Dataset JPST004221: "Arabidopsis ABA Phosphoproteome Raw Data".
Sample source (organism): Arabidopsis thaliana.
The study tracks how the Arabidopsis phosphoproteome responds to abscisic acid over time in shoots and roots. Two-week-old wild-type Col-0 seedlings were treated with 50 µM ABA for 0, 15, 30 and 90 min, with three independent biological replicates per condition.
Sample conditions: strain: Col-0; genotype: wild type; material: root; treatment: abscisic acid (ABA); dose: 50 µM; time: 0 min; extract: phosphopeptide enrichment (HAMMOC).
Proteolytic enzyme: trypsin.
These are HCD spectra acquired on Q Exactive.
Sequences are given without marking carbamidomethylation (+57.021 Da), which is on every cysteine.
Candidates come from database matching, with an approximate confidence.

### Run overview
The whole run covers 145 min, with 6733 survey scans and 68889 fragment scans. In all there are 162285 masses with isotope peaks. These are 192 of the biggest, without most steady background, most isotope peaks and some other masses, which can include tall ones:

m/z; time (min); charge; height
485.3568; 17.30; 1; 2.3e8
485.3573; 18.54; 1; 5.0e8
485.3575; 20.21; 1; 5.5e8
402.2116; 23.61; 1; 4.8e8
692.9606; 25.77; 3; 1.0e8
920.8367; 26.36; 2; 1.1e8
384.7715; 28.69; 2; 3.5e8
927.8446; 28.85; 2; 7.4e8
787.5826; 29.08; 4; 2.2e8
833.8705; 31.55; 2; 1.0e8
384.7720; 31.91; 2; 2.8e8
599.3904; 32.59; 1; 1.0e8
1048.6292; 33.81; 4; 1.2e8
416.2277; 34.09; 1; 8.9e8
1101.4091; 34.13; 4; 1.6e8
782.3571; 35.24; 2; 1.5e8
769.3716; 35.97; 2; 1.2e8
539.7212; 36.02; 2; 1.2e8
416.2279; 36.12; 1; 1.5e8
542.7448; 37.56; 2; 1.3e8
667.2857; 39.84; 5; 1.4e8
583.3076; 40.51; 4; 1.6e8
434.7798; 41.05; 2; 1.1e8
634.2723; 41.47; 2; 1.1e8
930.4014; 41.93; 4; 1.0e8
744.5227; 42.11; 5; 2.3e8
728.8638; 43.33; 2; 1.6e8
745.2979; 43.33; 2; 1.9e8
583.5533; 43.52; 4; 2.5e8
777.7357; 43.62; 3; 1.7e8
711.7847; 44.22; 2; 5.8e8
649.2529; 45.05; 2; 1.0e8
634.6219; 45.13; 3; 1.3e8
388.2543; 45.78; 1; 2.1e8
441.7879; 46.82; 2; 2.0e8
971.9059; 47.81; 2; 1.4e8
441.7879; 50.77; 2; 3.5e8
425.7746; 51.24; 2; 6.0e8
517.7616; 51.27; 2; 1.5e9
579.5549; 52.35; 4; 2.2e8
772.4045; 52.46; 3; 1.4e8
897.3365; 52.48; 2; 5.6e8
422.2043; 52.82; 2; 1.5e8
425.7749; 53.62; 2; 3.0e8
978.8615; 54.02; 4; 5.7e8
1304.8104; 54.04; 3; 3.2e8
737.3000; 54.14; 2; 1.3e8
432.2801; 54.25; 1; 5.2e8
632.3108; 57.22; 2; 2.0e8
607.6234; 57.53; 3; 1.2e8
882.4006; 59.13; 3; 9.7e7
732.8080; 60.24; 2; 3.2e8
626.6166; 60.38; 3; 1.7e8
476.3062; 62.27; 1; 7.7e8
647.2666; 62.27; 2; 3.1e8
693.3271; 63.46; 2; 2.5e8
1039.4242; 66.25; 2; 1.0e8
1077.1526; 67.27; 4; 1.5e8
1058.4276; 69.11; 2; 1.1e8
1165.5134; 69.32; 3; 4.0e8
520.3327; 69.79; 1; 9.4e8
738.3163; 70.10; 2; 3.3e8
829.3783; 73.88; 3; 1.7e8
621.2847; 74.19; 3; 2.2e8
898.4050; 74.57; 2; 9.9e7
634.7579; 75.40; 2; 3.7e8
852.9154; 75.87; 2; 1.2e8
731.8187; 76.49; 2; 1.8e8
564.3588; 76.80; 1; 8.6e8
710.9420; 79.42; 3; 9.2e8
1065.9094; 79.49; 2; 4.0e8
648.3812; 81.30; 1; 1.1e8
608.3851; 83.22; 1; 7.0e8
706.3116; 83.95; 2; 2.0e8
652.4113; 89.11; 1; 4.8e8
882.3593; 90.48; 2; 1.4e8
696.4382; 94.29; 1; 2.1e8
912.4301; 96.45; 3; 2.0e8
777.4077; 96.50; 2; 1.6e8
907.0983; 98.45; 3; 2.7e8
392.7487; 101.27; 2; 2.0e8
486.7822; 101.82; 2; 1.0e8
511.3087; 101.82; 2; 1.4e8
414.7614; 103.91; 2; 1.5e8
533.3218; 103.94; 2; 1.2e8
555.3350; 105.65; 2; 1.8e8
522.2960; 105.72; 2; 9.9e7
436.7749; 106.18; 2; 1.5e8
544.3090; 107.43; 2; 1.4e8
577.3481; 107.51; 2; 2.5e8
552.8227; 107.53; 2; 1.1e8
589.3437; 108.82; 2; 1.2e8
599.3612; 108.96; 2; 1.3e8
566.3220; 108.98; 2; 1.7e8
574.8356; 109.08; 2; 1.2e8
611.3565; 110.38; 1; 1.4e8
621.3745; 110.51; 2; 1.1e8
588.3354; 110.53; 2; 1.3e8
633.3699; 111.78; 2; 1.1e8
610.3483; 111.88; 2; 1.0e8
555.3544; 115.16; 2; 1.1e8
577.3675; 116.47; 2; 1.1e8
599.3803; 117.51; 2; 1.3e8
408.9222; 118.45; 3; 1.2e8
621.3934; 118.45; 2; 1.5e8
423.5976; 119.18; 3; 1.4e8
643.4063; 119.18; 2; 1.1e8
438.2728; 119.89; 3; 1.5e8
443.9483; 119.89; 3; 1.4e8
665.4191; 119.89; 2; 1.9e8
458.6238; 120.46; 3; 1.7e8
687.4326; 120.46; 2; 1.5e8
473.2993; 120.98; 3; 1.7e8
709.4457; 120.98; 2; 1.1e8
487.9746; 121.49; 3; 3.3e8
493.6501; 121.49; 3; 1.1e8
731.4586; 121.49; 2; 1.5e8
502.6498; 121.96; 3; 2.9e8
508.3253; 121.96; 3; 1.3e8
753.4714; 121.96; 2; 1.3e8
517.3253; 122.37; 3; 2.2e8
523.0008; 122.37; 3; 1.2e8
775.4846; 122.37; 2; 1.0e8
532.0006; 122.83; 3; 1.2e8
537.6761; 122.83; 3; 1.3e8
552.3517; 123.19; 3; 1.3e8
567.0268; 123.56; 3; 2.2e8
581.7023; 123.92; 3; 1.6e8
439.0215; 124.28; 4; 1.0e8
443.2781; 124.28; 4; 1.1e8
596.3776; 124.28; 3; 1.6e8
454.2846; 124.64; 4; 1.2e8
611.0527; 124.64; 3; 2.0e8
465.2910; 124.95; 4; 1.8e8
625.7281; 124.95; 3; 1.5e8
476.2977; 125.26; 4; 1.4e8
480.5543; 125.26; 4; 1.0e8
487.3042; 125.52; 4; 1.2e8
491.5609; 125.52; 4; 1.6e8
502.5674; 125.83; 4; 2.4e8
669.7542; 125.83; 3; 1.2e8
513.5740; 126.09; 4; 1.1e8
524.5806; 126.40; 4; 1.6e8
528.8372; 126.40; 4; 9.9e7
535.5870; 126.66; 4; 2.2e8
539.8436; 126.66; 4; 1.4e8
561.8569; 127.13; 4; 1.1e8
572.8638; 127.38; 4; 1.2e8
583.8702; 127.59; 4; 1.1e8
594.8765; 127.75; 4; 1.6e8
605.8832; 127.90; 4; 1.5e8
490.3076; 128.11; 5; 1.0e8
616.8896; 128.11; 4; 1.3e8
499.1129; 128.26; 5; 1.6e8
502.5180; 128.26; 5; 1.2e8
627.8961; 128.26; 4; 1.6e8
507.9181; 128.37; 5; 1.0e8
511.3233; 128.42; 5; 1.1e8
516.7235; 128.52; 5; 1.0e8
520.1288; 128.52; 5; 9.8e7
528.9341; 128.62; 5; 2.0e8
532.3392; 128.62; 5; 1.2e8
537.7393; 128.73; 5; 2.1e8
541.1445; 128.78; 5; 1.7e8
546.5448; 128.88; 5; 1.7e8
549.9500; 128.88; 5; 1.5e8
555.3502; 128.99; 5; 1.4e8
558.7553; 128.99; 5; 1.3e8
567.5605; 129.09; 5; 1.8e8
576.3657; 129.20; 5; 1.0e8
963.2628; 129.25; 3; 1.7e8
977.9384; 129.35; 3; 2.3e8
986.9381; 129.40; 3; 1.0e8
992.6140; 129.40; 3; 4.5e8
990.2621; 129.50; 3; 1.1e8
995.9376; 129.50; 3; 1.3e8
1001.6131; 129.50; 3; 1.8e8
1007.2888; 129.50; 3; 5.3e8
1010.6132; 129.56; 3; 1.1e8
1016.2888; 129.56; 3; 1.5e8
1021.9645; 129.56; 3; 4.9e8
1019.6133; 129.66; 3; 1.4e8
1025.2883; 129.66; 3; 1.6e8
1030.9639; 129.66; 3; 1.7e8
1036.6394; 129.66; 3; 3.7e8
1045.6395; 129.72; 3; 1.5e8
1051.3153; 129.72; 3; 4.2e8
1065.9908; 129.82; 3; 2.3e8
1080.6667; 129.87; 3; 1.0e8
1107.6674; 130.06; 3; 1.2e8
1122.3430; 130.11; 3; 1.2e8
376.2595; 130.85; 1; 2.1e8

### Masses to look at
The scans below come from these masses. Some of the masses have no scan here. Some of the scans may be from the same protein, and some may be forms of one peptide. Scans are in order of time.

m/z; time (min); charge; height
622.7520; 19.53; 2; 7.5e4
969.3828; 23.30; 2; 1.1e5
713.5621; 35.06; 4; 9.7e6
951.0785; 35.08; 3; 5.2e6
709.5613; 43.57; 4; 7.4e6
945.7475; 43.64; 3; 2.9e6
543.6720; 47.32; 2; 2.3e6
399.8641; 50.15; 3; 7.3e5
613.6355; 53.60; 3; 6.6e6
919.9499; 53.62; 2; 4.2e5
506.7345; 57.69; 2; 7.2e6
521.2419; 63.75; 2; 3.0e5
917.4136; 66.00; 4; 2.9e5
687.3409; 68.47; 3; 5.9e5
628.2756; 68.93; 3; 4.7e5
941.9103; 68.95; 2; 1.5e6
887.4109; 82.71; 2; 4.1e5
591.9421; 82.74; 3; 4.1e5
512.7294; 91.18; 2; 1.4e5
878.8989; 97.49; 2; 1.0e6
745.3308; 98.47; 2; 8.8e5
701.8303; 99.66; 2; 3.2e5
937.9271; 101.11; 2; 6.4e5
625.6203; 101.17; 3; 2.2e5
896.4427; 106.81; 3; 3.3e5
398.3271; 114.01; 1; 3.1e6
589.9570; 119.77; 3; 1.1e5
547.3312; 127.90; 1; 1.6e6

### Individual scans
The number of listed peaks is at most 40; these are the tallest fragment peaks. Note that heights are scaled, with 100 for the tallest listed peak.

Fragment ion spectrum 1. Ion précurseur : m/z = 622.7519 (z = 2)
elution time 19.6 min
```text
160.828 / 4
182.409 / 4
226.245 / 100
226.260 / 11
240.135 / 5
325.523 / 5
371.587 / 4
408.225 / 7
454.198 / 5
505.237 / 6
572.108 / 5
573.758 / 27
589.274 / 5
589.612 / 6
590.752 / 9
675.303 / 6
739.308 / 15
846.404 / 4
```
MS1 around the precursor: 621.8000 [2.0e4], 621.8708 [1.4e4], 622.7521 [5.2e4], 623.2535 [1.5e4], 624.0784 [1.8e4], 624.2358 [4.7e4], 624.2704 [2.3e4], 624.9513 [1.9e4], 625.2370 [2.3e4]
Assignment: [Gln->pyro-Glu]-QKS[Phospho]VSM[Oxidation]GSADR
Reliability: 85%
Protein: Protein ESSENTIAL FOR POTEXVIRUS ACCUMULATION 1 (EXA1, Q9FMM3)
Annotated peaks: 240.135 is b2, 408.225 is b4-98, 454.198 is y9-98(2+), 505.237 is y5, 573.758 is prec-98(2+), 590.752 is prec-64(2+), 675.303 is y7-64, 739.308 is y7

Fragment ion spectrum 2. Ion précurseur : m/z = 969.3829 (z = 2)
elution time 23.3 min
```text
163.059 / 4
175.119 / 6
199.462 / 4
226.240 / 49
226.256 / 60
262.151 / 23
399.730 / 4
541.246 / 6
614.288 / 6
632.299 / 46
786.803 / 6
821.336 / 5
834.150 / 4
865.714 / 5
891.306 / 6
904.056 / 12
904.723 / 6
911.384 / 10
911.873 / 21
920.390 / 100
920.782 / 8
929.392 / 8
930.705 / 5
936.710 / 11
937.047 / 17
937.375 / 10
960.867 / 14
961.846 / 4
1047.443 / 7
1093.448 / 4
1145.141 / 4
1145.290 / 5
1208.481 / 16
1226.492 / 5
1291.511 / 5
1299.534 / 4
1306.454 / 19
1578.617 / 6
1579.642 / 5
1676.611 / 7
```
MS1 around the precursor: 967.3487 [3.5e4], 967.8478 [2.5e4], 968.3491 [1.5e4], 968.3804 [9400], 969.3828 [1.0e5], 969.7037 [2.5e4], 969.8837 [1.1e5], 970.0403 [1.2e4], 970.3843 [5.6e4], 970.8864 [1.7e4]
Assignment: SNRNS[Phospho]HDWNDPSADSR
Reliability: 60%
Could also be: S[Phospho]NRNSHDWNDPSADSR, probability 30%
The fragments leave the site open.
Protein: Protein ESSENTIAL FOR POTEXVIRUS ACCUMULATION 1 (EXA1, Q9FMM3)
Annotated peaks for the first candidate: 175.119 is y1, 262.151 is y2, 541.246 is b5-98, 614.288 is y6-18, 632.299 is y6, 891.306 is b7, 920.390 is prec-98(2+), 960.867 is prec-17(2+), 1047.443 is y9, 1093.448 is b9-98, 1208.481 is b10-98, 1299.534 is y11, 1306.454 is b10, 1578.617 is b14-98, 1676.611 is b14

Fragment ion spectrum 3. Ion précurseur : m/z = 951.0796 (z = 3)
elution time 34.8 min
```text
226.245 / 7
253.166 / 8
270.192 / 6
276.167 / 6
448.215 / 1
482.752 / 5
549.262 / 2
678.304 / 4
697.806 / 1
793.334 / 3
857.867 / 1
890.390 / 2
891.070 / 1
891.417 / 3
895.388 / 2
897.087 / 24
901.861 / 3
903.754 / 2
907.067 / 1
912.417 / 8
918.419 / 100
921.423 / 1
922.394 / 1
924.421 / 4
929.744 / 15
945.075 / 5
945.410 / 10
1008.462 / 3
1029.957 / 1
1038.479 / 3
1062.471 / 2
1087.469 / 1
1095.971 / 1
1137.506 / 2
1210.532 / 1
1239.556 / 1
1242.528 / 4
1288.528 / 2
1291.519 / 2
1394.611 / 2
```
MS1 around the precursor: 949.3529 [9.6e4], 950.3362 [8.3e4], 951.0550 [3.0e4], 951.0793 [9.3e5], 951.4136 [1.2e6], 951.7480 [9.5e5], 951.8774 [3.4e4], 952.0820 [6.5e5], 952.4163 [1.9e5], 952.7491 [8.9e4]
Assignment: IRPAGS[Phospho]REDM[Oxidation]TFGAEESKDESGETR
Reliability: 90%
Protein: Protein ESSENTIAL FOR POTEXVIRUS ACCUMULATION 1 (EXA1, Q9FMM3)
Annotated peaks: 253.166 is b2-17, 270.192 is b2, 276.167 is y2, 482.752 is b9-98(2+), 549.262 is y5, 678.304 is y6, 697.806 is y13(2+), 793.334 is y7, 857.867 is b15(2+), 895.388 is y16(2+), 918.419 is prec-98(3+), 921.423 is y8, 922.394 is b16(2+), 929.744 is prec-64(3+), 945.075 is prec-18(3+), 945.410 is prec-17(3+), 1008.462 is y9, 1029.957 is b18(2+), 1038.479 is b19-98(2+), 1062.471 is b9, 1087.469 is b19(2+), 1137.506 is y10, 1239.556 is b23-98(2+), 1242.528 is y23-98(2+), 1288.528 is b23(2+), 1291.519 is y23(2+), 1394.611 is y13

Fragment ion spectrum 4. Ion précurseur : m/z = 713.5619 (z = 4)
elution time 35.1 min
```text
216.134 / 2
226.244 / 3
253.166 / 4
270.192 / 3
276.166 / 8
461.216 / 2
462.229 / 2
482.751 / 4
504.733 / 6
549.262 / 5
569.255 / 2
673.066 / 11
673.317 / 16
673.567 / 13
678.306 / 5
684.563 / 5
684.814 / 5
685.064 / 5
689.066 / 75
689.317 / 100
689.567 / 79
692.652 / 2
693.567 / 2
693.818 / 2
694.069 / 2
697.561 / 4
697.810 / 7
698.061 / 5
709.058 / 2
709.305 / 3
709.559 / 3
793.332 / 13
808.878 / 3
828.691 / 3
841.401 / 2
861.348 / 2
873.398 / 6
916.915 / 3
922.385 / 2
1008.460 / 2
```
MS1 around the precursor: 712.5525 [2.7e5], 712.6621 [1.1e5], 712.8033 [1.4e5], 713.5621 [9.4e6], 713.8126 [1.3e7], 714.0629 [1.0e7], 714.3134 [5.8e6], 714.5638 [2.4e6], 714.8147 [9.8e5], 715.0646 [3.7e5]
The same neutral mass as scan 3, at another charge and at about the same time. Recurring here: scan 3's b2, b16(2+), y2, y5, y6, y7, y9 and y13(2+).
Assignment: IRPAGS[Phospho]REDM[Oxidation]TFGAEESKDESGETR
Reliability: 85%
Protein: Protein ESSENTIAL FOR POTEXVIRUS ACCUMULATION 1 (EXA1, Q9FMM3)
Annotated peaks: 253.166 is b2-17, 270.192 is b2, 276.166 is y2, 461.216 is y8(2+), 462.229 is y4, 482.751 is b9-98(2+), 504.733 is y9(2+), 549.262 is y5, 569.255 is y10(2+), 678.306 is y6, 689.066 is prec-98(4+), 689.317 is prec-98(4+) isotope, 689.567 is prec-98(4+) 2nd isotope, 697.561 is prec-64(4+), 697.810 is y13(2+), 709.058 is prec-18(4+), 709.305 is prec-17(4+), 709.559 is prec-17(4+) isotope, 793.332 is y7, 808.878 is b15-98(2+), 861.348 is y23(3+), 873.398 is b16-98(2+), 916.915 is b17-98(2+), 922.385 is b16(2+), 1008.460 is y9

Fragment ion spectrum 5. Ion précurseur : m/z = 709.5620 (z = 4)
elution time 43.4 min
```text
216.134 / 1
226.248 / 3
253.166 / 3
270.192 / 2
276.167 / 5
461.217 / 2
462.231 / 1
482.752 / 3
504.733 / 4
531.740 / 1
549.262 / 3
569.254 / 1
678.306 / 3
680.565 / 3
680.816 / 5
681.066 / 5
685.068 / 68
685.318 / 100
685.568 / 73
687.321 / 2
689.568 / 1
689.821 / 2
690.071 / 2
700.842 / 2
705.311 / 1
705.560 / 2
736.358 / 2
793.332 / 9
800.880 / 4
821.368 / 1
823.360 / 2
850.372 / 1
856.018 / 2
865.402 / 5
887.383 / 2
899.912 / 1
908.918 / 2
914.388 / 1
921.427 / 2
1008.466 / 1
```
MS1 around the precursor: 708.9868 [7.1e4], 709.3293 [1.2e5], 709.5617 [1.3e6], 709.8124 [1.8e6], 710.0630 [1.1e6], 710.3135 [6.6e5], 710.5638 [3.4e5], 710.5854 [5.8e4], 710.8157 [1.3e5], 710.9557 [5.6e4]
Compared with scan 3, this peptide measures about 16.00 Da lighter. Recurring here: that scan's b2, y2, y5, y6, y7, y8 and y9. Moved by the same mass, divided by the ion's charge: that scan's b16(2+) to 914.388, y16(2+) to 887.383.
Assignment: IRPAGS[Phospho]REDMTFGAEESKDESGETR
Reliability: 99%
Protein: Protein ESSENTIAL FOR POTEXVIRUS ACCUMULATION 1 (EXA1, Q9FMM3)
Annotated peaks: 253.166 is b2-17, 270.192 is b2, 276.167 is y2, 461.217 is y8(2+), 462.231 is y4, 482.752 is b9-98(2+), 504.733 is y9(2+), 531.740 is b9(2+), 549.262 is y5, 569.254 is y10(2+), 678.306 is y6, 685.068 is prec-98(4+), 685.318 is prec-98(4+) isotope, 685.568 is prec-98(4+) 2nd isotope, 700.842 is b13-98(2+), 705.311 is prec-17(4+), 705.560 is prec-17(4+) isotope, 736.358 is b14-98(2+), 793.332 is y7, 800.880 is b15-98(2+), 856.018 is y23(3+), 865.402 is b16-98(2+), 887.383 is y16(2+), 908.918 is b17-98(2+), 914.388 is b16(2+), 921.427 is y8, 1008.466 is y9

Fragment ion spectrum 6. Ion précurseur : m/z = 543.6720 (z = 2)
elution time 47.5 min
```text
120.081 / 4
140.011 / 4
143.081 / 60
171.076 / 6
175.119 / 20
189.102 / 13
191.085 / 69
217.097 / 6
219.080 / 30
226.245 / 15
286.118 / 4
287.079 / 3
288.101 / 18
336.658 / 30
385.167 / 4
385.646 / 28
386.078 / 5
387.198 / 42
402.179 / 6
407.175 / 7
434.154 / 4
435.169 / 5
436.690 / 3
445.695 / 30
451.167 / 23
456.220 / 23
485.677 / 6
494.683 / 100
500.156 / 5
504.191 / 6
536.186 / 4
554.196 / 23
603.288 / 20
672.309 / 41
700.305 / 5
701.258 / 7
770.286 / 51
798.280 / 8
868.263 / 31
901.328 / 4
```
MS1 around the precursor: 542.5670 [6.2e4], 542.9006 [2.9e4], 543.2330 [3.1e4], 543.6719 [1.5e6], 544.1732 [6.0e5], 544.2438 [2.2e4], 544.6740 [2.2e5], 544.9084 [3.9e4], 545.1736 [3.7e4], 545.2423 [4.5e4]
Assignment: SMS[Phospho]FS[Phospho]PDR
Reliability: 99%
Protein: Villin-4 (VLN4, O65570)
Annotated peaks: 120.081 is immonium F, 175.119 is y1, 191.085 is a2, 219.080 is b2, 288.101 is b3-98, 385.646 is y6-98(2+), 386.078 is b3, 387.198 is y3, 435.169 is b4-98, 451.167 is y7-98(2+), 456.220 is y4-98, 494.683 is prec-98(2+), 500.156 is y7(2+), 536.186 is y4-18, 554.196 is y4, 603.288 is y5-98, 701.258 is y5, 770.286 is y6-98, 868.263 is y6, 901.328 is y7-98

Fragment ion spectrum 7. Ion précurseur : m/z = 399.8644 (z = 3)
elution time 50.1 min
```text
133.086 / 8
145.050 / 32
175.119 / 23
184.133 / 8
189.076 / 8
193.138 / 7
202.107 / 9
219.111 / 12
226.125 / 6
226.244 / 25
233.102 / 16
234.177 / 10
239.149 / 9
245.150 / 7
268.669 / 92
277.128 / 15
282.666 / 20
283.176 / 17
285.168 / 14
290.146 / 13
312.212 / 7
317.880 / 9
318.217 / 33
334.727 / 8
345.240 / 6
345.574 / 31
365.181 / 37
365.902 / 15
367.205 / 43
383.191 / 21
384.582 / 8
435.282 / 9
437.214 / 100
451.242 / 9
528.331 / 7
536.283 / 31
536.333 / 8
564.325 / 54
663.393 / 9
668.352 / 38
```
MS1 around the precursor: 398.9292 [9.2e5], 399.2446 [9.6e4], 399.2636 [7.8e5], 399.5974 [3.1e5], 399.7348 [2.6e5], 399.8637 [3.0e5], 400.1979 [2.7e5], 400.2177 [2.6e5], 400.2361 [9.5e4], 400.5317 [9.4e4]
Assignment: RQPS[Phospho]LVFDR
Reliability: 99%
Protein: Protein ESSENTIAL FOR POTEXVIRUS ACCUMULATION 1 (EXA1, Q9FMM3)
Annotated peaks: 175.119 is y1, 219.111 is y3(2+), 226.125 is b4-98(2+), 282.666 is b5-98(2+), 285.168 is b2, 290.146 is y2, 367.205 is prec-98(3+), 437.214 is y3, 451.242 is b4-98, 536.283 is y4, 564.325 is b5-98, 663.393 is b6-98

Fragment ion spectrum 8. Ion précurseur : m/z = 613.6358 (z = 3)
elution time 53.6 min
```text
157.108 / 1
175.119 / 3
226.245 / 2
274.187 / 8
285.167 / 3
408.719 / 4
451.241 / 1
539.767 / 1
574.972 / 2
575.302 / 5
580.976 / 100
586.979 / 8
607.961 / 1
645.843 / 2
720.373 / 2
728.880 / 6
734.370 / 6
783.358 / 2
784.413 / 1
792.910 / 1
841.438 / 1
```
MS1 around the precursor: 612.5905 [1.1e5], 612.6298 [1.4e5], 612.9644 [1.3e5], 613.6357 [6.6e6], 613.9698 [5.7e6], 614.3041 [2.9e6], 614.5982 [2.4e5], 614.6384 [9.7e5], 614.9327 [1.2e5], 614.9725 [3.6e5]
Compared with scan 7, the neutral mass is about 641.31 Da heavier. Recurring here: that scan's b2 and y1. Moved by the same mass, divided by the ion's charge: that scan's y3(2+) to 539.767 (y8(2+) here).
Assignment: RQPS[Phospho]LVFDREQEVR
Reliability: 99%
Protein: Protein ESSENTIAL FOR POTEXVIRUS ACCUMULATION 1 (EXA1, Q9FMM3)
Annotated peaks: 157.108 is y1-18, 175.119 is y1, 274.187 is y2, 285.167 is b2, 408.719 is y6(2+), 451.241 is b4-98, 539.767 is y8(2+), 580.976 is prec-98(3+), 607.961 is prec-17(3+), 645.843 is y10(2+), 728.880 is y12-98(2+), 734.370 is b12-98(2+), 783.358 is b12(2+), 792.910 is y13-98(2+)

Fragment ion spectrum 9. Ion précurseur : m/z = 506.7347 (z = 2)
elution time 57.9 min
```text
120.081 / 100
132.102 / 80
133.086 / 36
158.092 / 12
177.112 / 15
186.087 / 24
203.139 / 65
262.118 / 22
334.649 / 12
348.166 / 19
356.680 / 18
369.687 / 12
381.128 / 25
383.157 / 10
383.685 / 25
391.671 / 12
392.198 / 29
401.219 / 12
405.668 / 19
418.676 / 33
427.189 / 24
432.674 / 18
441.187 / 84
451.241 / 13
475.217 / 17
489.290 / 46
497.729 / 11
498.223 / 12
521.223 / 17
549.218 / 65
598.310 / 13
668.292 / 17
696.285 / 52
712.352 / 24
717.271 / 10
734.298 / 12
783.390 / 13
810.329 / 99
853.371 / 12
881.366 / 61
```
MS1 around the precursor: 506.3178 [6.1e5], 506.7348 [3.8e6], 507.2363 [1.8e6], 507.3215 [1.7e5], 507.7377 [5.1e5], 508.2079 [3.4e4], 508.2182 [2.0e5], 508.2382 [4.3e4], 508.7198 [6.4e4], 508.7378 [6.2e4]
Assignment: GRS[Phospho]PAFNAL
Reliability: 99%
Protein: Villin-4 (VLN4, O65570) (or a close relative)
Annotated peaks: 120.081 is immonium F, 132.102 is y1, 158.092 is int. NA-28, 186.087 is int. NA, 203.139 is y2, 262.118 is int. FN, 356.680 is b7-98(2+), 381.128 is b3, 392.198 is b8-98(2+), 405.668 is b7(2+), 432.674 is b8-17(2+), 441.187 is b8(2+), 451.241 is b5-98, 497.729 is prec-18(2+), 498.223 is prec-17(2+), 521.223 is a5, 549.218 is b5, 598.310 is b6-98, 668.292 is a6, 696.285 is b6, 712.352 is b7-98, 783.390 is b8-98, 810.329 is b7, 853.371 is a8, 881.366 is b8

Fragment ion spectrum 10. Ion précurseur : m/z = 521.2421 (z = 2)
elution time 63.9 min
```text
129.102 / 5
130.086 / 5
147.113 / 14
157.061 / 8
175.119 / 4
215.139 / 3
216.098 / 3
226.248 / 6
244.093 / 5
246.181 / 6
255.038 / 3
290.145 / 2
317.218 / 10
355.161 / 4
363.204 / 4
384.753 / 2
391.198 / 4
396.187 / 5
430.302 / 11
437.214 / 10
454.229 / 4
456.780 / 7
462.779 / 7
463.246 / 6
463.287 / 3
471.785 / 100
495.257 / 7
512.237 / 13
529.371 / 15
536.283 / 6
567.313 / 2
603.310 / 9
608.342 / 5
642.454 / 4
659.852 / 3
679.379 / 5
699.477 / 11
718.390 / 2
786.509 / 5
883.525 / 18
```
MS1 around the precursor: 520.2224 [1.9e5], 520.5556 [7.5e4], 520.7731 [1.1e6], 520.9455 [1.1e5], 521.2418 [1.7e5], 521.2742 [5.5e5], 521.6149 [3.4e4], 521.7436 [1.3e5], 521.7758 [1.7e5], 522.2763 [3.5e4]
Compared with scan 7, this peptide measures about 156.10 Da lighter. Shared peaks include that scan's y1, y2, y3 and y4.
Assignment: QPS[Phospho]LVFDR
Reliability: 90%
Protein: Protein ESSENTIAL FOR POTEXVIRUS ACCUMULATION 1 (EXA1, Q9FMM3)
Annotated peaks: 175.119 is y1, 290.145 is y2, 437.214 is y3, 512.237 is prec-18(2+), 536.283 is y4, 718.390 is y6-98

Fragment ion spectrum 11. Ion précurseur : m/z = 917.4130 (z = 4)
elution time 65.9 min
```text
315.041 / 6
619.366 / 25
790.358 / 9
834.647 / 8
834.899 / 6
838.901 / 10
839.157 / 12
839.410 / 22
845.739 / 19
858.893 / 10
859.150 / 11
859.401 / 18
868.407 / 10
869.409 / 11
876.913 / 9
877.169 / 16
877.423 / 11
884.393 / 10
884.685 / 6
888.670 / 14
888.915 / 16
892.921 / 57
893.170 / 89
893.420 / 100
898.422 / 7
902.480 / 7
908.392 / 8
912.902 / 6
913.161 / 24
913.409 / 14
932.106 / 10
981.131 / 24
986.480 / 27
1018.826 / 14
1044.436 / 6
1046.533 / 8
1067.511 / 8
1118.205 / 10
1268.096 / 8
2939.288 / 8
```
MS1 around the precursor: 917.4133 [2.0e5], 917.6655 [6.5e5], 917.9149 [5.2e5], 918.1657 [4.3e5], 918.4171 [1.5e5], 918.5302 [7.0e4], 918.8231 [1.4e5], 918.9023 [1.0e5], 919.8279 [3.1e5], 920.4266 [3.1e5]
Assignment: M[Oxidation]S[Phospho]PGGSIFTSAPNQSHPPGSASDKGESGPGEPPHLR
Reliability: 80%
Protein: Protein ESSENTIAL FOR POTEXVIRUS ACCUMULATION 1 (EXA1, Q9FMM3), if the peptide is right
Annotated peaks: 315.041 is b2, 619.366 is y5, 838.901 is y34(4+), 839.157 is y34(4+) isotope, 839.410 is y34(4+) 2nd isotope, 845.739 is y25(3+), 869.409 is y26(3+), 892.921 is prec-98(4+), 893.170 is prec-98(4+) isotope, 893.420 is prec-98(4+) 2nd isotope, 898.422 is y27(3+), 902.480 is y8, 912.902 is prec-18(4+), 913.161 is prec-17(4+), 913.409 is prec-17(4+) isotope, 932.106 is y28(3+), 981.131 is y29(3+), 986.480 is y20(2+), 1018.826 is y30(3+), 1044.436 is b21-17(2+), 1046.533 is y10, 1118.205 is y34(3+), 1268.096 is y25(2+)

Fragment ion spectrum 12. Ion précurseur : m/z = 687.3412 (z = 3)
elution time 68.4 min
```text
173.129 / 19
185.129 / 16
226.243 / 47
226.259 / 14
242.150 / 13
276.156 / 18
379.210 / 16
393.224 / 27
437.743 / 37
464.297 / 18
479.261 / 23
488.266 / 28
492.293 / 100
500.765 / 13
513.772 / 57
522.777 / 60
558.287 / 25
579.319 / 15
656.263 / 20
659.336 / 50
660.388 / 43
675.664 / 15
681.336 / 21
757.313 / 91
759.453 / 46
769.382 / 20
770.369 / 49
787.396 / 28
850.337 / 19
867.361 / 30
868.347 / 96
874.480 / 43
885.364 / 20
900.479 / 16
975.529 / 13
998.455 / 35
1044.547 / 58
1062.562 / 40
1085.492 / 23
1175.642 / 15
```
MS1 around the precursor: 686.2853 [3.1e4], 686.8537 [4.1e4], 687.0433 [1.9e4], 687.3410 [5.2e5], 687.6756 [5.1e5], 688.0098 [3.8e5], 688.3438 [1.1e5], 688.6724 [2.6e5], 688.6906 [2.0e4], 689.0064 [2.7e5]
Assignment: IAAHVPAVDTSLQTNS[Phospho]VEK
Reliability: 99%
Protein: Protein ESSENTIAL FOR POTEXVIRUS ACCUMULATION 1 (EXA1, Q9FMM3)
Annotated peaks: 185.129 is b2, 242.150 is int. LQ, 276.156 is y2, 379.210 is int. AAHV, 393.224 is b4, 437.743 is b9(2+), 464.297 is a5, 479.261 is b10-18(2+), 488.266 is b10(2+), 492.293 is b5, 522.777 is b11-18(2+), 558.287 is y5-98, 579.319 is b12-18(2+), 656.263 is y5, 659.336 is y6-98, 660.388 is b7, 681.336 is prec-18(3+), 757.313 is y6, 759.453 is b8, 787.396 is y7-98, 867.361 is y7-18, 868.347 is y7-17, 874.480 is b9, 885.364 is y7, 900.479 is y8-98, 975.529 is b10, 998.455 is y8, 1044.547 is b11-18, 1062.562 is b11, 1085.492 is y9, 1175.642 is b12

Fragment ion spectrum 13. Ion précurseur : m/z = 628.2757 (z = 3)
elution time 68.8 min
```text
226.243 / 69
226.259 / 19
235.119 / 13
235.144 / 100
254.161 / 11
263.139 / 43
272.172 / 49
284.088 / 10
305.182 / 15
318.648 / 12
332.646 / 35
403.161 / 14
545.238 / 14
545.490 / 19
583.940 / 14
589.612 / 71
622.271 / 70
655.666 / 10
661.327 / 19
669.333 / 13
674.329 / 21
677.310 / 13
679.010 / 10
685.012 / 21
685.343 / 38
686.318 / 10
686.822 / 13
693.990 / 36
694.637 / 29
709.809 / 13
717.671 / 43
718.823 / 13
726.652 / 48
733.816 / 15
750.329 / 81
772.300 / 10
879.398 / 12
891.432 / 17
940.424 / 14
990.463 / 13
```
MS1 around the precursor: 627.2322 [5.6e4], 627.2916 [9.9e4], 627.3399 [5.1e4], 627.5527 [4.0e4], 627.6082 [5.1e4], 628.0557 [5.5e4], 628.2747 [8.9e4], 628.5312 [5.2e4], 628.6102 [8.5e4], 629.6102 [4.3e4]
Assignment: QGDFPHLTSQNS[Phospho]WGTK
Reliability: 85%
Protein: Protein ESSENTIAL FOR POTEXVIRUS ACCUMULATION 1 (EXA1, Q9FMM3)
Annotated peaks: 284.088 is b3-17, 305.182 is y3, 332.646 is b6-18(2+), 545.238 is b5, 622.271 is prec-18(3+), 669.333 is y12-98(2+), 674.329 is y6-98, 709.809 is y12-17(2+), 772.300 is y6, 879.398 is b8-17, 990.463 is y9-98

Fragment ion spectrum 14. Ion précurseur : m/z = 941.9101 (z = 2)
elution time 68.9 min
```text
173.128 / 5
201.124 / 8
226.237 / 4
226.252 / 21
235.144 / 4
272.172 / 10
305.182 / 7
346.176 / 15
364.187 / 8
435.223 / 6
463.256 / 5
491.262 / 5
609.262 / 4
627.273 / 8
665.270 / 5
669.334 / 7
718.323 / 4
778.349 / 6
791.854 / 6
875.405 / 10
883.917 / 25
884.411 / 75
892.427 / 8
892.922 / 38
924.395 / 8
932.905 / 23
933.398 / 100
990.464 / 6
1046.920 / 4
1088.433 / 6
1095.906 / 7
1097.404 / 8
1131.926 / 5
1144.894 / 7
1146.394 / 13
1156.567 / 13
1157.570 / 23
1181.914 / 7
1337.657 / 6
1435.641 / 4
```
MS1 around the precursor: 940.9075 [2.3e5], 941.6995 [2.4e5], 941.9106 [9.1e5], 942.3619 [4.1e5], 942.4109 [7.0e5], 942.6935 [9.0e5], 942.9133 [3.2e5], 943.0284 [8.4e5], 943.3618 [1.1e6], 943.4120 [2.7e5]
Assignment: QGDFPHLTSQNS[Phospho]WGTK
Reliability: 50%
Could also be: QGDFPHLTS[Phospho]QNSWGTK, probability 25%; QGDFPHLT[Phospho]SQNSWGTK, probability 15%
The fragments leave the site open.
Protein: Protein ESSENTIAL FOR POTEXVIRUS ACCUMULATION 1 (EXA1, Q9FMM3)
Annotated peaks for the first candidate: 305.182 is y3, 491.262 is y4, 665.270 is b6-17, 669.334 is y12-98(2+), 718.323 is y12(2+), 778.349 is b7-17, 791.854 is y13(2+), 892.922 is prec-98(2+), 932.905 is prec-18(2+), 933.398 is prec-17(2+), 990.464 is y9-98, 1088.433 is y9, 1337.657 is y12-98, 1435.641 is y12

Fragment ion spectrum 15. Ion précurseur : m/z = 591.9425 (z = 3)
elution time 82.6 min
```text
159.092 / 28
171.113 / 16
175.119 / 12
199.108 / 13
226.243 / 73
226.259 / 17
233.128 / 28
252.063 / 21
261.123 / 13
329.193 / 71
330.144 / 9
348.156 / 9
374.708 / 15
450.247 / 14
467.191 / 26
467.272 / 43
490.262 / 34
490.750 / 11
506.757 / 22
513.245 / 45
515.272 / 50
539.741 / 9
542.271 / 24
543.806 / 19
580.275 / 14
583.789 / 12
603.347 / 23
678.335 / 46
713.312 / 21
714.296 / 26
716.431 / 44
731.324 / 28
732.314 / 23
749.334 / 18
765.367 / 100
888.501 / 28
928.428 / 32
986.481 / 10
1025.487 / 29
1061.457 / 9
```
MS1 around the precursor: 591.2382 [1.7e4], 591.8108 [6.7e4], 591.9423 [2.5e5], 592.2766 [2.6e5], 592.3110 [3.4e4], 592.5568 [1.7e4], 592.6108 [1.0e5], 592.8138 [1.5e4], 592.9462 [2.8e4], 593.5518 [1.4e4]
Assignment: QRS[Phospho]IPSPYSYWPGR
Reliability: 90%
Could also be: QRSIPS[Phospho]PYSYWPGR, probability 5%
The fragments leave the site open.
Protein: Protein ESSENTIAL FOR POTEXVIRUS ACCUMULATION 1 (EXA1, Q9FMM3)
Annotated peaks for the first candidate: 159.092 is immonium W, 175.119 is y1, 233.128 is int. PY-28, 261.123 is int. PY, 329.193 is y3, 330.144 is int. SPY-18, 348.156 is int. SPY, 374.708 is b7-98(2+), 467.272 is b4-98, 513.245 is y8(2+), 515.272 is y4, 539.741 is b9-18(2+), 678.335 is y5, 731.324 is b6-18, 732.314 is b6-17, 749.334 is b6, 765.367 is y6, 928.428 is y7, 1025.487 is y8

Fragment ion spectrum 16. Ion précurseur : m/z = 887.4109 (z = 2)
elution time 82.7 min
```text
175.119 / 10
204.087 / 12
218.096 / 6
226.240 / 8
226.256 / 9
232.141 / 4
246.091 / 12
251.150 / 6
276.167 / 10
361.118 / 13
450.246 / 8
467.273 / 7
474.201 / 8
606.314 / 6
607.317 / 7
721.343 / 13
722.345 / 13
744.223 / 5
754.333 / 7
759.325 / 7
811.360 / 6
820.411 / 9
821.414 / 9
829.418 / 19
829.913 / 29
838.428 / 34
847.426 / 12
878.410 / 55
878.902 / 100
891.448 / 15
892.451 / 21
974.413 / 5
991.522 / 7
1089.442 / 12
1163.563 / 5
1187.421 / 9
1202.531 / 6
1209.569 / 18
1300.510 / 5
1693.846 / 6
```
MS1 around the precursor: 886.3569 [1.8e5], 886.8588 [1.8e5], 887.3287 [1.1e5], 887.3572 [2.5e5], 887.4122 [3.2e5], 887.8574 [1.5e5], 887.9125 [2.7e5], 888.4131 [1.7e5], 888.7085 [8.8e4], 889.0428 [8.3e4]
Assignment: QRS[Phospho]IPSPYSYWPGR
Reliability: 55%
Protein: Protein ESSENTIAL FOR POTEXVIRUS ACCUMULATION 1 (EXA1, Q9FMM3), if the peptide is right
Annotated peaks: 175.119 is y1, 232.141 is y2, 467.273 is b4-98, 838.428 is prec-98(2+), 878.410 is prec-18(2+), 878.902 is prec-17(2+), 1209.569 is y10

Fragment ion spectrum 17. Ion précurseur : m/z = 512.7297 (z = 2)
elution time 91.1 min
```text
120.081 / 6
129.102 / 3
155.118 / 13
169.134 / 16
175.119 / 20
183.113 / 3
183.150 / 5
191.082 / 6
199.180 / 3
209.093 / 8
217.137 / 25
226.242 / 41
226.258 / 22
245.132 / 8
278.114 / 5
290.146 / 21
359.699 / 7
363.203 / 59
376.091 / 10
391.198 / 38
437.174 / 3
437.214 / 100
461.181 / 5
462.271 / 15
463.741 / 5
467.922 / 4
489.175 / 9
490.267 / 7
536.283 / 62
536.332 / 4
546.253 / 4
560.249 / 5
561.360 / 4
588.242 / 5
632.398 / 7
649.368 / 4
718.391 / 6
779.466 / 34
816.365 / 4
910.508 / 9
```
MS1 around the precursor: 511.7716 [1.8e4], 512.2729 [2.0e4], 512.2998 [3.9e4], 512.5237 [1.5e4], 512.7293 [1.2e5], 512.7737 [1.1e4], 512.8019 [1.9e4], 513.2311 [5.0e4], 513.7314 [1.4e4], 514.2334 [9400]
Relative to scan 10, the neutral mass is about 17.02 Da lighter. Shared peaks include scan 10's y1, y2, y3 and y4.
Assignment: [Gln->pyro-Glu]-QPS[Phospho]LVFDR
Reliability: 99%
Protein: Protein ESSENTIAL FOR POTEXVIRUS ACCUMULATION 1 (EXA1, Q9FMM3)
Annotated peaks: 120.081 is immonium F, 175.119 is y1, 191.082 is b2-18, 209.093 is b2, 278.114 is b3-98, 290.146 is y2, 359.699 is y6-98(2+), 376.091 is b3, 391.198 is b4-98, 437.214 is y3, 461.181 is a4, 463.741 is prec-98(2+), 489.175 is b4, 490.267 is b5-98, 536.283 is y4, 560.249 is a5, 588.242 is b5, 649.368 is y5, 718.391 is y6-98, 816.365 is y6

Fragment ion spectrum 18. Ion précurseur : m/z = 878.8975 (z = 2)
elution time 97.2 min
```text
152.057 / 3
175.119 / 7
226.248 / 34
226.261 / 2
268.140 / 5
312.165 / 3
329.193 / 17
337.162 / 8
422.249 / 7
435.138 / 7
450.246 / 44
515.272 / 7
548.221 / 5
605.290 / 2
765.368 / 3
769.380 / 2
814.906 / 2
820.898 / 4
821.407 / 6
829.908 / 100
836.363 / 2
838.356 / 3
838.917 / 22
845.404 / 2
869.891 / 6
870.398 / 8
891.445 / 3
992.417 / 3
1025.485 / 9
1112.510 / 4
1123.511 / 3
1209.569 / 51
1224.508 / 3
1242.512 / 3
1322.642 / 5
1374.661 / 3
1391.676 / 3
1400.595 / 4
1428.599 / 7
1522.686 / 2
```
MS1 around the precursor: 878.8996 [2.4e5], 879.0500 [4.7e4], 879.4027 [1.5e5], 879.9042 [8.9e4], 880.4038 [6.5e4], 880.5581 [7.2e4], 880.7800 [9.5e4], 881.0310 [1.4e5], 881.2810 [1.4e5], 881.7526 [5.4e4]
Relative to scan 15, this peptide measures about 17.03 Da lighter. Recurring here: that scan's y1, y3, y4, y6 and y8.
Assignment: [Gln->pyro-Glu]-QRS[Phospho]IPSPYSYWPGR
Reliability: 99%
Protein: Protein ESSENTIAL FOR POTEXVIRUS ACCUMULATION 1 (EXA1, Q9FMM3)
Annotated peaks: 175.119 is y1, 268.140 is b2, 312.165 is y3-17, 329.193 is y3, 337.162 is b3-98, 435.138 is b3, 450.246 is b4-98, 515.272 is y4, 548.221 is b4, 605.290 is y10(2+), 765.368 is y6, 829.908 is prec-98(2+), 869.891 is prec-18(2+), 870.398 is prec-18(2+) isotope, 992.417 is b8, 1025.485 is y8, 1112.510 is y9, 1209.569 is y10, 1224.508 is b10-18, 1242.512 is b10, 1322.642 is y11, 1391.676 is y12-98, 1400.595 is a11, 1428.599 is b11

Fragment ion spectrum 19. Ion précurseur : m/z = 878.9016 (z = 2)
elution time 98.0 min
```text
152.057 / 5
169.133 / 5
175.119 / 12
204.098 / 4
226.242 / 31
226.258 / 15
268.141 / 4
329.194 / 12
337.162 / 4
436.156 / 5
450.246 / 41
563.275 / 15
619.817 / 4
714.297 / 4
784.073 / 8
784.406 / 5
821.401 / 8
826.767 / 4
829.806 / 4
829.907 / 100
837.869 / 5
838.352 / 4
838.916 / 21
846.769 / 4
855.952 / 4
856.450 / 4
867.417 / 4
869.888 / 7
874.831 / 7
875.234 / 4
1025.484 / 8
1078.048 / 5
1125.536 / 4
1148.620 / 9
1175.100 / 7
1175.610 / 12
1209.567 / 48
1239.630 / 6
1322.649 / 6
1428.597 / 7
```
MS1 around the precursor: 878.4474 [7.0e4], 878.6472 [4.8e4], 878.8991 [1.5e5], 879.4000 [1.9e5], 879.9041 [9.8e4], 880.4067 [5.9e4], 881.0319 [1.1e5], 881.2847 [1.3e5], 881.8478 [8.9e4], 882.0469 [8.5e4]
Same precursor as scan 18. The peaks in common include scan 18's b2, b11, y1, y3, y8, y10 and y11.
Assignment: [Gln->pyro-Glu]-QRS[Phospho]IPSPYSYWPGR
Reliability: 90%
Protein: Protein ESSENTIAL FOR POTEXVIRUS ACCUMULATION 1 (EXA1, Q9FMM3)
Annotated peaks: 175.119 is y1, 268.141 is b2, 329.194 is y3, 337.162 is b3-98, 450.246 is b4-98, 714.297 is b6-18, 829.907 is prec-98(2+), 869.888 is prec-18(2+), 1025.484 is y8, 1209.567 is y10, 1322.649 is y11, 1428.597 is b11

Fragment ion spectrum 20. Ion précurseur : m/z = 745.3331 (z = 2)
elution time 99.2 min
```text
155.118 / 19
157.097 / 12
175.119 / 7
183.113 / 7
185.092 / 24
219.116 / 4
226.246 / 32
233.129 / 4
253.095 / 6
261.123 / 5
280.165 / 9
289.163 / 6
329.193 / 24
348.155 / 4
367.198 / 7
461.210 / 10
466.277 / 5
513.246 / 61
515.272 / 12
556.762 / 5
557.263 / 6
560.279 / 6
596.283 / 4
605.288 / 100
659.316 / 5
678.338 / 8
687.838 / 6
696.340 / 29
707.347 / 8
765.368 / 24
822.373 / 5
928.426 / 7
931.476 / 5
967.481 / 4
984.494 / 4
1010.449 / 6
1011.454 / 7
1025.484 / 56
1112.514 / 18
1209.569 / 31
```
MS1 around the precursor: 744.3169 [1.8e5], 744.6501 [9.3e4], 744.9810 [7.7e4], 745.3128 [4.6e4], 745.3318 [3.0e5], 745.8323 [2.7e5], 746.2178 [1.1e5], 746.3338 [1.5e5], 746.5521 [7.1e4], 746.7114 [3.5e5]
Against scan 15, this peptide measures about 284.15 Da lighter. Shared peaks include scan 15's y1, y3, y4, y5, y6, y7, y8 and y8(2+).
Assignment: S[Phospho]IPSPYSYWPGR
Reliability: 99%
Protein: Protein ESSENTIAL FOR POTEXVIRUS ACCUMULATION 1 (EXA1, Q9FMM3)
Annotated peaks: 157.097 is int. PS-28, 175.119 is y1, 183.113 is b2-98, 185.092 is int. PS, 233.129 is int. PY-28, 253.095 is a2, 261.123 is int. PY, 280.165 is b3-98, 329.193 is y3, 348.155 is int. SPY, 367.198 is b4-98, 513.246 is y8(2+), 515.272 is y4, 556.762 is y9(2+), 557.263 is y9(2+) isotope, 596.283 is y10-18(2+), 605.288 is y10(2+), 678.338 is y5, 696.340 is prec-98(2+), 765.368 is y6, 928.426 is y7, 1025.484 is y8, 1112.514 is y9, 1209.569 is y10

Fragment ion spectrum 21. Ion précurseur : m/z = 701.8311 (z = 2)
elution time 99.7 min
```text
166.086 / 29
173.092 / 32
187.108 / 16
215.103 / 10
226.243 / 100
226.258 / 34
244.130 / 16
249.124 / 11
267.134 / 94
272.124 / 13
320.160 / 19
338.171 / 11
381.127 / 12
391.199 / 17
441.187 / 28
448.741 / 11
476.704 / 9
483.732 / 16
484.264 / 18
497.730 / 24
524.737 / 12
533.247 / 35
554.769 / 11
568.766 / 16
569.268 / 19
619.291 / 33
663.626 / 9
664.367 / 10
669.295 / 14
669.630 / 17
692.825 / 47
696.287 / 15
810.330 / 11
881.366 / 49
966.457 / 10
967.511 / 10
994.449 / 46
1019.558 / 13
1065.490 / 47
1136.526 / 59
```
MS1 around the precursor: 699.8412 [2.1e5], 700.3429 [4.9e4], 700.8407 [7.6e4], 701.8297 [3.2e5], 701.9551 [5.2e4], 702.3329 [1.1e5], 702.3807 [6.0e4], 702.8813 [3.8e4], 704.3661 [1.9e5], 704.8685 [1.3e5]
Against scan 9, this peptide measures about 390.19 Da heavier. Recurring here: scan 9's b3, b6, b7, b8 and b8(2+).
Assignment: GRS[Phospho]PAFNALAATF
Reliability: 99%
Protein: Villin-4 (VLN4, O65570)
Annotated peaks: 166.086 is y1, 173.092 is int. AT, 244.130 is int. AAT, 249.124 is y2-18, 267.134 is y2, 320.160 is y3-18, 338.171 is y3, 381.127 is b3, 391.199 is y4-18, 441.187 is b8(2+), 448.741 is b9-98(2+), 484.264 is b10-98(2+), 497.730 is b9(2+), 524.737 is b10-17(2+), 533.247 is b10(2+), 568.766 is b11(2+), 569.268 is b11(2+) isotope, 619.291 is b12(2+), 692.825 is prec-18(2+), 696.287 is b6, 810.330 is b7, 881.366 is b8, 966.457 is a9, 967.511 is b10-98, 994.449 is b9, 1065.490 is b10, 1136.526 is b11

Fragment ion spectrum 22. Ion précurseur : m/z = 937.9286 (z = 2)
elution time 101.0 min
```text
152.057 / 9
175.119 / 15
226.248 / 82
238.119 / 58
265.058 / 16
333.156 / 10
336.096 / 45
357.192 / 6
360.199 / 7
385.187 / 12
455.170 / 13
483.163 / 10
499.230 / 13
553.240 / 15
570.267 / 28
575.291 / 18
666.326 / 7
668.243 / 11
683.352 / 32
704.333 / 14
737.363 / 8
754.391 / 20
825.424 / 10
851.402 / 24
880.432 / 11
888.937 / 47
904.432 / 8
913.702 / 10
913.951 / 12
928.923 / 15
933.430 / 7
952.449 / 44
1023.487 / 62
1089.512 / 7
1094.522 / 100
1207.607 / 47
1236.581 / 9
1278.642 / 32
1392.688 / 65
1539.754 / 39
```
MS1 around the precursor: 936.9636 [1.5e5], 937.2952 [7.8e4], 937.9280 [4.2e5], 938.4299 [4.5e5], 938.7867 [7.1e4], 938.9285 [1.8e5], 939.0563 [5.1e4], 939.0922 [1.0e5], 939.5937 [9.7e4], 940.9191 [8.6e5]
Assignment: S[Phospho]PAFNALAATFESQNAR
Reliability: 99%
Protein: Villin-4 (VLN4, O65570)
Annotated peaks: 175.119 is y1, 238.119 is b3-98, 265.058 is b2, 333.156 is int. AFN, 336.096 is b3, 360.199 is y3, 385.187 is b4-98, 455.170 is a4, 483.163 is b4, 499.230 is b5-98, 570.267 is b6-98, 575.291 is y5, 668.243 is b6, 683.352 is b7-98, 704.333 is y6, 754.391 is b8-98, 825.424 is b9-98, 851.402 is y7, 888.937 is prec-98(2+), 928.923 is prec-18(2+), 952.449 is y8, 1023.487 is y9, 1094.522 is y10, 1207.607 is y11, 1278.642 is y12, 1392.688 is y13, 1539.754 is y14

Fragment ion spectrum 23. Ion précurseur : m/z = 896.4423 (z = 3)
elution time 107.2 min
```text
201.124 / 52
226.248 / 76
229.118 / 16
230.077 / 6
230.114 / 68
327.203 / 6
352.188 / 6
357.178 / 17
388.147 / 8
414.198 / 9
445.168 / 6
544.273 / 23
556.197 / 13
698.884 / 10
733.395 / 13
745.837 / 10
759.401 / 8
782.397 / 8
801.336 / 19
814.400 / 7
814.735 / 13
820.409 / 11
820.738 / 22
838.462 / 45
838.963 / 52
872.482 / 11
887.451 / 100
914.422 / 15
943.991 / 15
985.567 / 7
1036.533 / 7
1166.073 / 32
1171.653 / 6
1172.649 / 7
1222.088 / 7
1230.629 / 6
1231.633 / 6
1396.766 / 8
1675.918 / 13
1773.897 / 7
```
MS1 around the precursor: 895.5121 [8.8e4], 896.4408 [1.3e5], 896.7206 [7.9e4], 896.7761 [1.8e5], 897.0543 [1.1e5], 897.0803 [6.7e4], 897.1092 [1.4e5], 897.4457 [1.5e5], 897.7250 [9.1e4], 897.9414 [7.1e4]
Assignment: DIQGSDNAIPLS[Phospho]PQWLLSKPGENK
Reliability: 99%
Protein: Protein ESSENTIAL FOR POTEXVIRUS ACCUMULATION 1 (EXA1, Q9FMM3)
Annotated peaks: 201.124 is a2, 229.118 is b2, 230.077 is int. DN, 357.178 is b3, 388.147 is int. QGSD, 414.198 is b4, 544.273 is y5, 698.884 is y12(2+), 733.395 is y13-98(2+), 759.401 is y7, 801.336 is b8, 820.409 is y22(3+), 820.738 is y22(3+) isotope, 838.462 is y15-98(2+), 838.963 is y15-98(2+) isotope, 872.482 is y8, 887.451 is y15(2+), 914.422 is b9, 943.991 is y16(2+), 985.567 is y9, 1036.533 is y18(2+), 1166.073 is y21(2+), 1171.653 is y10, 1172.649 is y10 isotope, 1396.766 is y12, 1675.918 is y15-98, 1773.897 is y15

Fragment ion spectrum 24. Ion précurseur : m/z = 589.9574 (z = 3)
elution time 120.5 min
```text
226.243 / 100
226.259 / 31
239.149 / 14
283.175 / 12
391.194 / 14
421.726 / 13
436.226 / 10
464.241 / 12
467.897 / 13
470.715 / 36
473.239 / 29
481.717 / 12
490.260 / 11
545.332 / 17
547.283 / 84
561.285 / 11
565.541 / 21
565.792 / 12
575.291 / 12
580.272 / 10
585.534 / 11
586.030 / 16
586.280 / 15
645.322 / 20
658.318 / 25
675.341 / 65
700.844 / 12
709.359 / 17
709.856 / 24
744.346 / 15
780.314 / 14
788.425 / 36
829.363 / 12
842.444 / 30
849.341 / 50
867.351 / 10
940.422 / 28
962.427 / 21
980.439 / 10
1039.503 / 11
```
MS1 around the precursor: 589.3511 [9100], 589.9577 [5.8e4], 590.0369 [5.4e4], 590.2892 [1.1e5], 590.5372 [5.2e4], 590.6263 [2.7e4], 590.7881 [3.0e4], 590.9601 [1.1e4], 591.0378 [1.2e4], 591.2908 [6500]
Assignment: S[Phospho]PSSDLLSILQGVTDR
Reliability: 70%
Could also be: SPSS[Phospho]DLLSILQGVTDR, probability 10%; SPS[Phospho]SDLLSILQGVTDR, probability 10%
The fragments leave the site open.
Protein: Protein ESSENTIAL FOR POTEXVIRUS ACCUMULATION 1 (EXA1, Q9FMM3)
Annotated peaks for the first candidate: 391.194 is y3, 473.239 is y4-17, 490.260 is y4, 547.283 is y5, 658.318 is y6-17, 675.341 is y6, 780.314 is b7, 788.425 is y7, 849.341 is b8-18, 867.351 is b8, 962.427 is b9-18, 980.439 is b9

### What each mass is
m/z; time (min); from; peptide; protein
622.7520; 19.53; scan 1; [Gln->pyro-Glu]-QKS[Phospho]VSM[Oxidation]GSADR; EXA1
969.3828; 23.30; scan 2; SNRNS[Phospho]HDWNDPSADSR (site uncertain); EXA1
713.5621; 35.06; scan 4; IRPAGS[Phospho]REDM[Oxidation]TFGAEESKDESGETR; EXA1
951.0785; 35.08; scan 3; IRPAGS[Phospho]REDM[Oxidation]TFGAEESKDESGETR; EXA1
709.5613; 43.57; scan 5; IRPAGS[Phospho]REDMTFGAEESKDESGETR; EXA1
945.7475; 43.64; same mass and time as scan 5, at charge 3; IRPAGS[Phospho]REDMTFGAEESKDESGETR; EXA1
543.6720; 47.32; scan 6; SMS[Phospho]FS[Phospho]PDR; VLN4
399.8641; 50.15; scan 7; RQPS[Phospho]LVFDR; EXA1
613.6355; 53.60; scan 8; RQPS[Phospho]LVFDREQEVR; EXA1
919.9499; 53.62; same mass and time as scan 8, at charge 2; RQPS[Phospho]LVFDREQEVR; EXA1
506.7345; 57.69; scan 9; GRS[Phospho]PAFNAL; VLN4 (or a close relative)
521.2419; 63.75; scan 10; QPS[Phospho]LVFDR; EXA1
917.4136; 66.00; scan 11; M[Oxidation]S[Phospho]PGGSIFTSAPNQSHPPGSASDKGESGPGEPPHLR (uncertain); EXA1, if the peptide is right
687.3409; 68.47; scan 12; IAAHVPAVDTSLQTNS[Phospho]VEK; EXA1
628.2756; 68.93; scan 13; QGDFPHLTSQNS[Phospho]WGTK; EXA1
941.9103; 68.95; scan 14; QGDFPHLTSQNS[Phospho]WGTK (site uncertain); EXA1
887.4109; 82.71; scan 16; QRS[Phospho]IPSPYSYWPGR (uncertain); EXA1, if the peptide is right
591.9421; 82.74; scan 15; QRS[Phospho]IPSPYSYWPGR (site uncertain); EXA1
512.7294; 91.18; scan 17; [Gln->pyro-Glu]-QPS[Phospho]LVFDR; EXA1
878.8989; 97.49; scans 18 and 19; [Gln->pyro-Glu]-QRS[Phospho]IPSPYSYWPGR; EXA1
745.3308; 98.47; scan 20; S[Phospho]IPSPYSYWPGR; EXA1
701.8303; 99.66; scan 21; GRS[Phospho]PAFNALAATF; VLN4
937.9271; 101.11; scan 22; S[Phospho]PAFNALAATFESQNAR; VLN4
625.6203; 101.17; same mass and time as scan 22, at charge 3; S[Phospho]PAFNALAATFESQNAR; VLN4
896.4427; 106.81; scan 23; DIQGSDNAIPLS[Phospho]PQWLLSKPGENK; EXA1
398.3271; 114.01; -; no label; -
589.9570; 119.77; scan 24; S[Phospho]PSSDLLSILQGVTDR (site uncertain); EXA1
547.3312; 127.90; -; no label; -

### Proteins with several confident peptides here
- Scans 1, 2, 3, 4, 5, 7, 8, 10, 12, 13, 14, 15, 17, 18, 19, 20, 23 and 24: 12 peptides of Protein ESSENTIAL FOR POTEXVIRUS ACCUMULATION 1 (EXA1, Q9FMM3). These scans cover residues 28-51, 385-409, 465-480, 524-537, 714-727, 749-764, 1355-1373, 1509-1524 and 1539-1549 of its 1714 residues. Scans 11 and 16 may belong here too.
- Scans 6, 9, 21 and 22: 4 peptides of Villin-4 (VLN4, O65570). These scans cover residues 773-780 and 785-803 of its 974 residues. 1 of the peptides could also come from a close relative.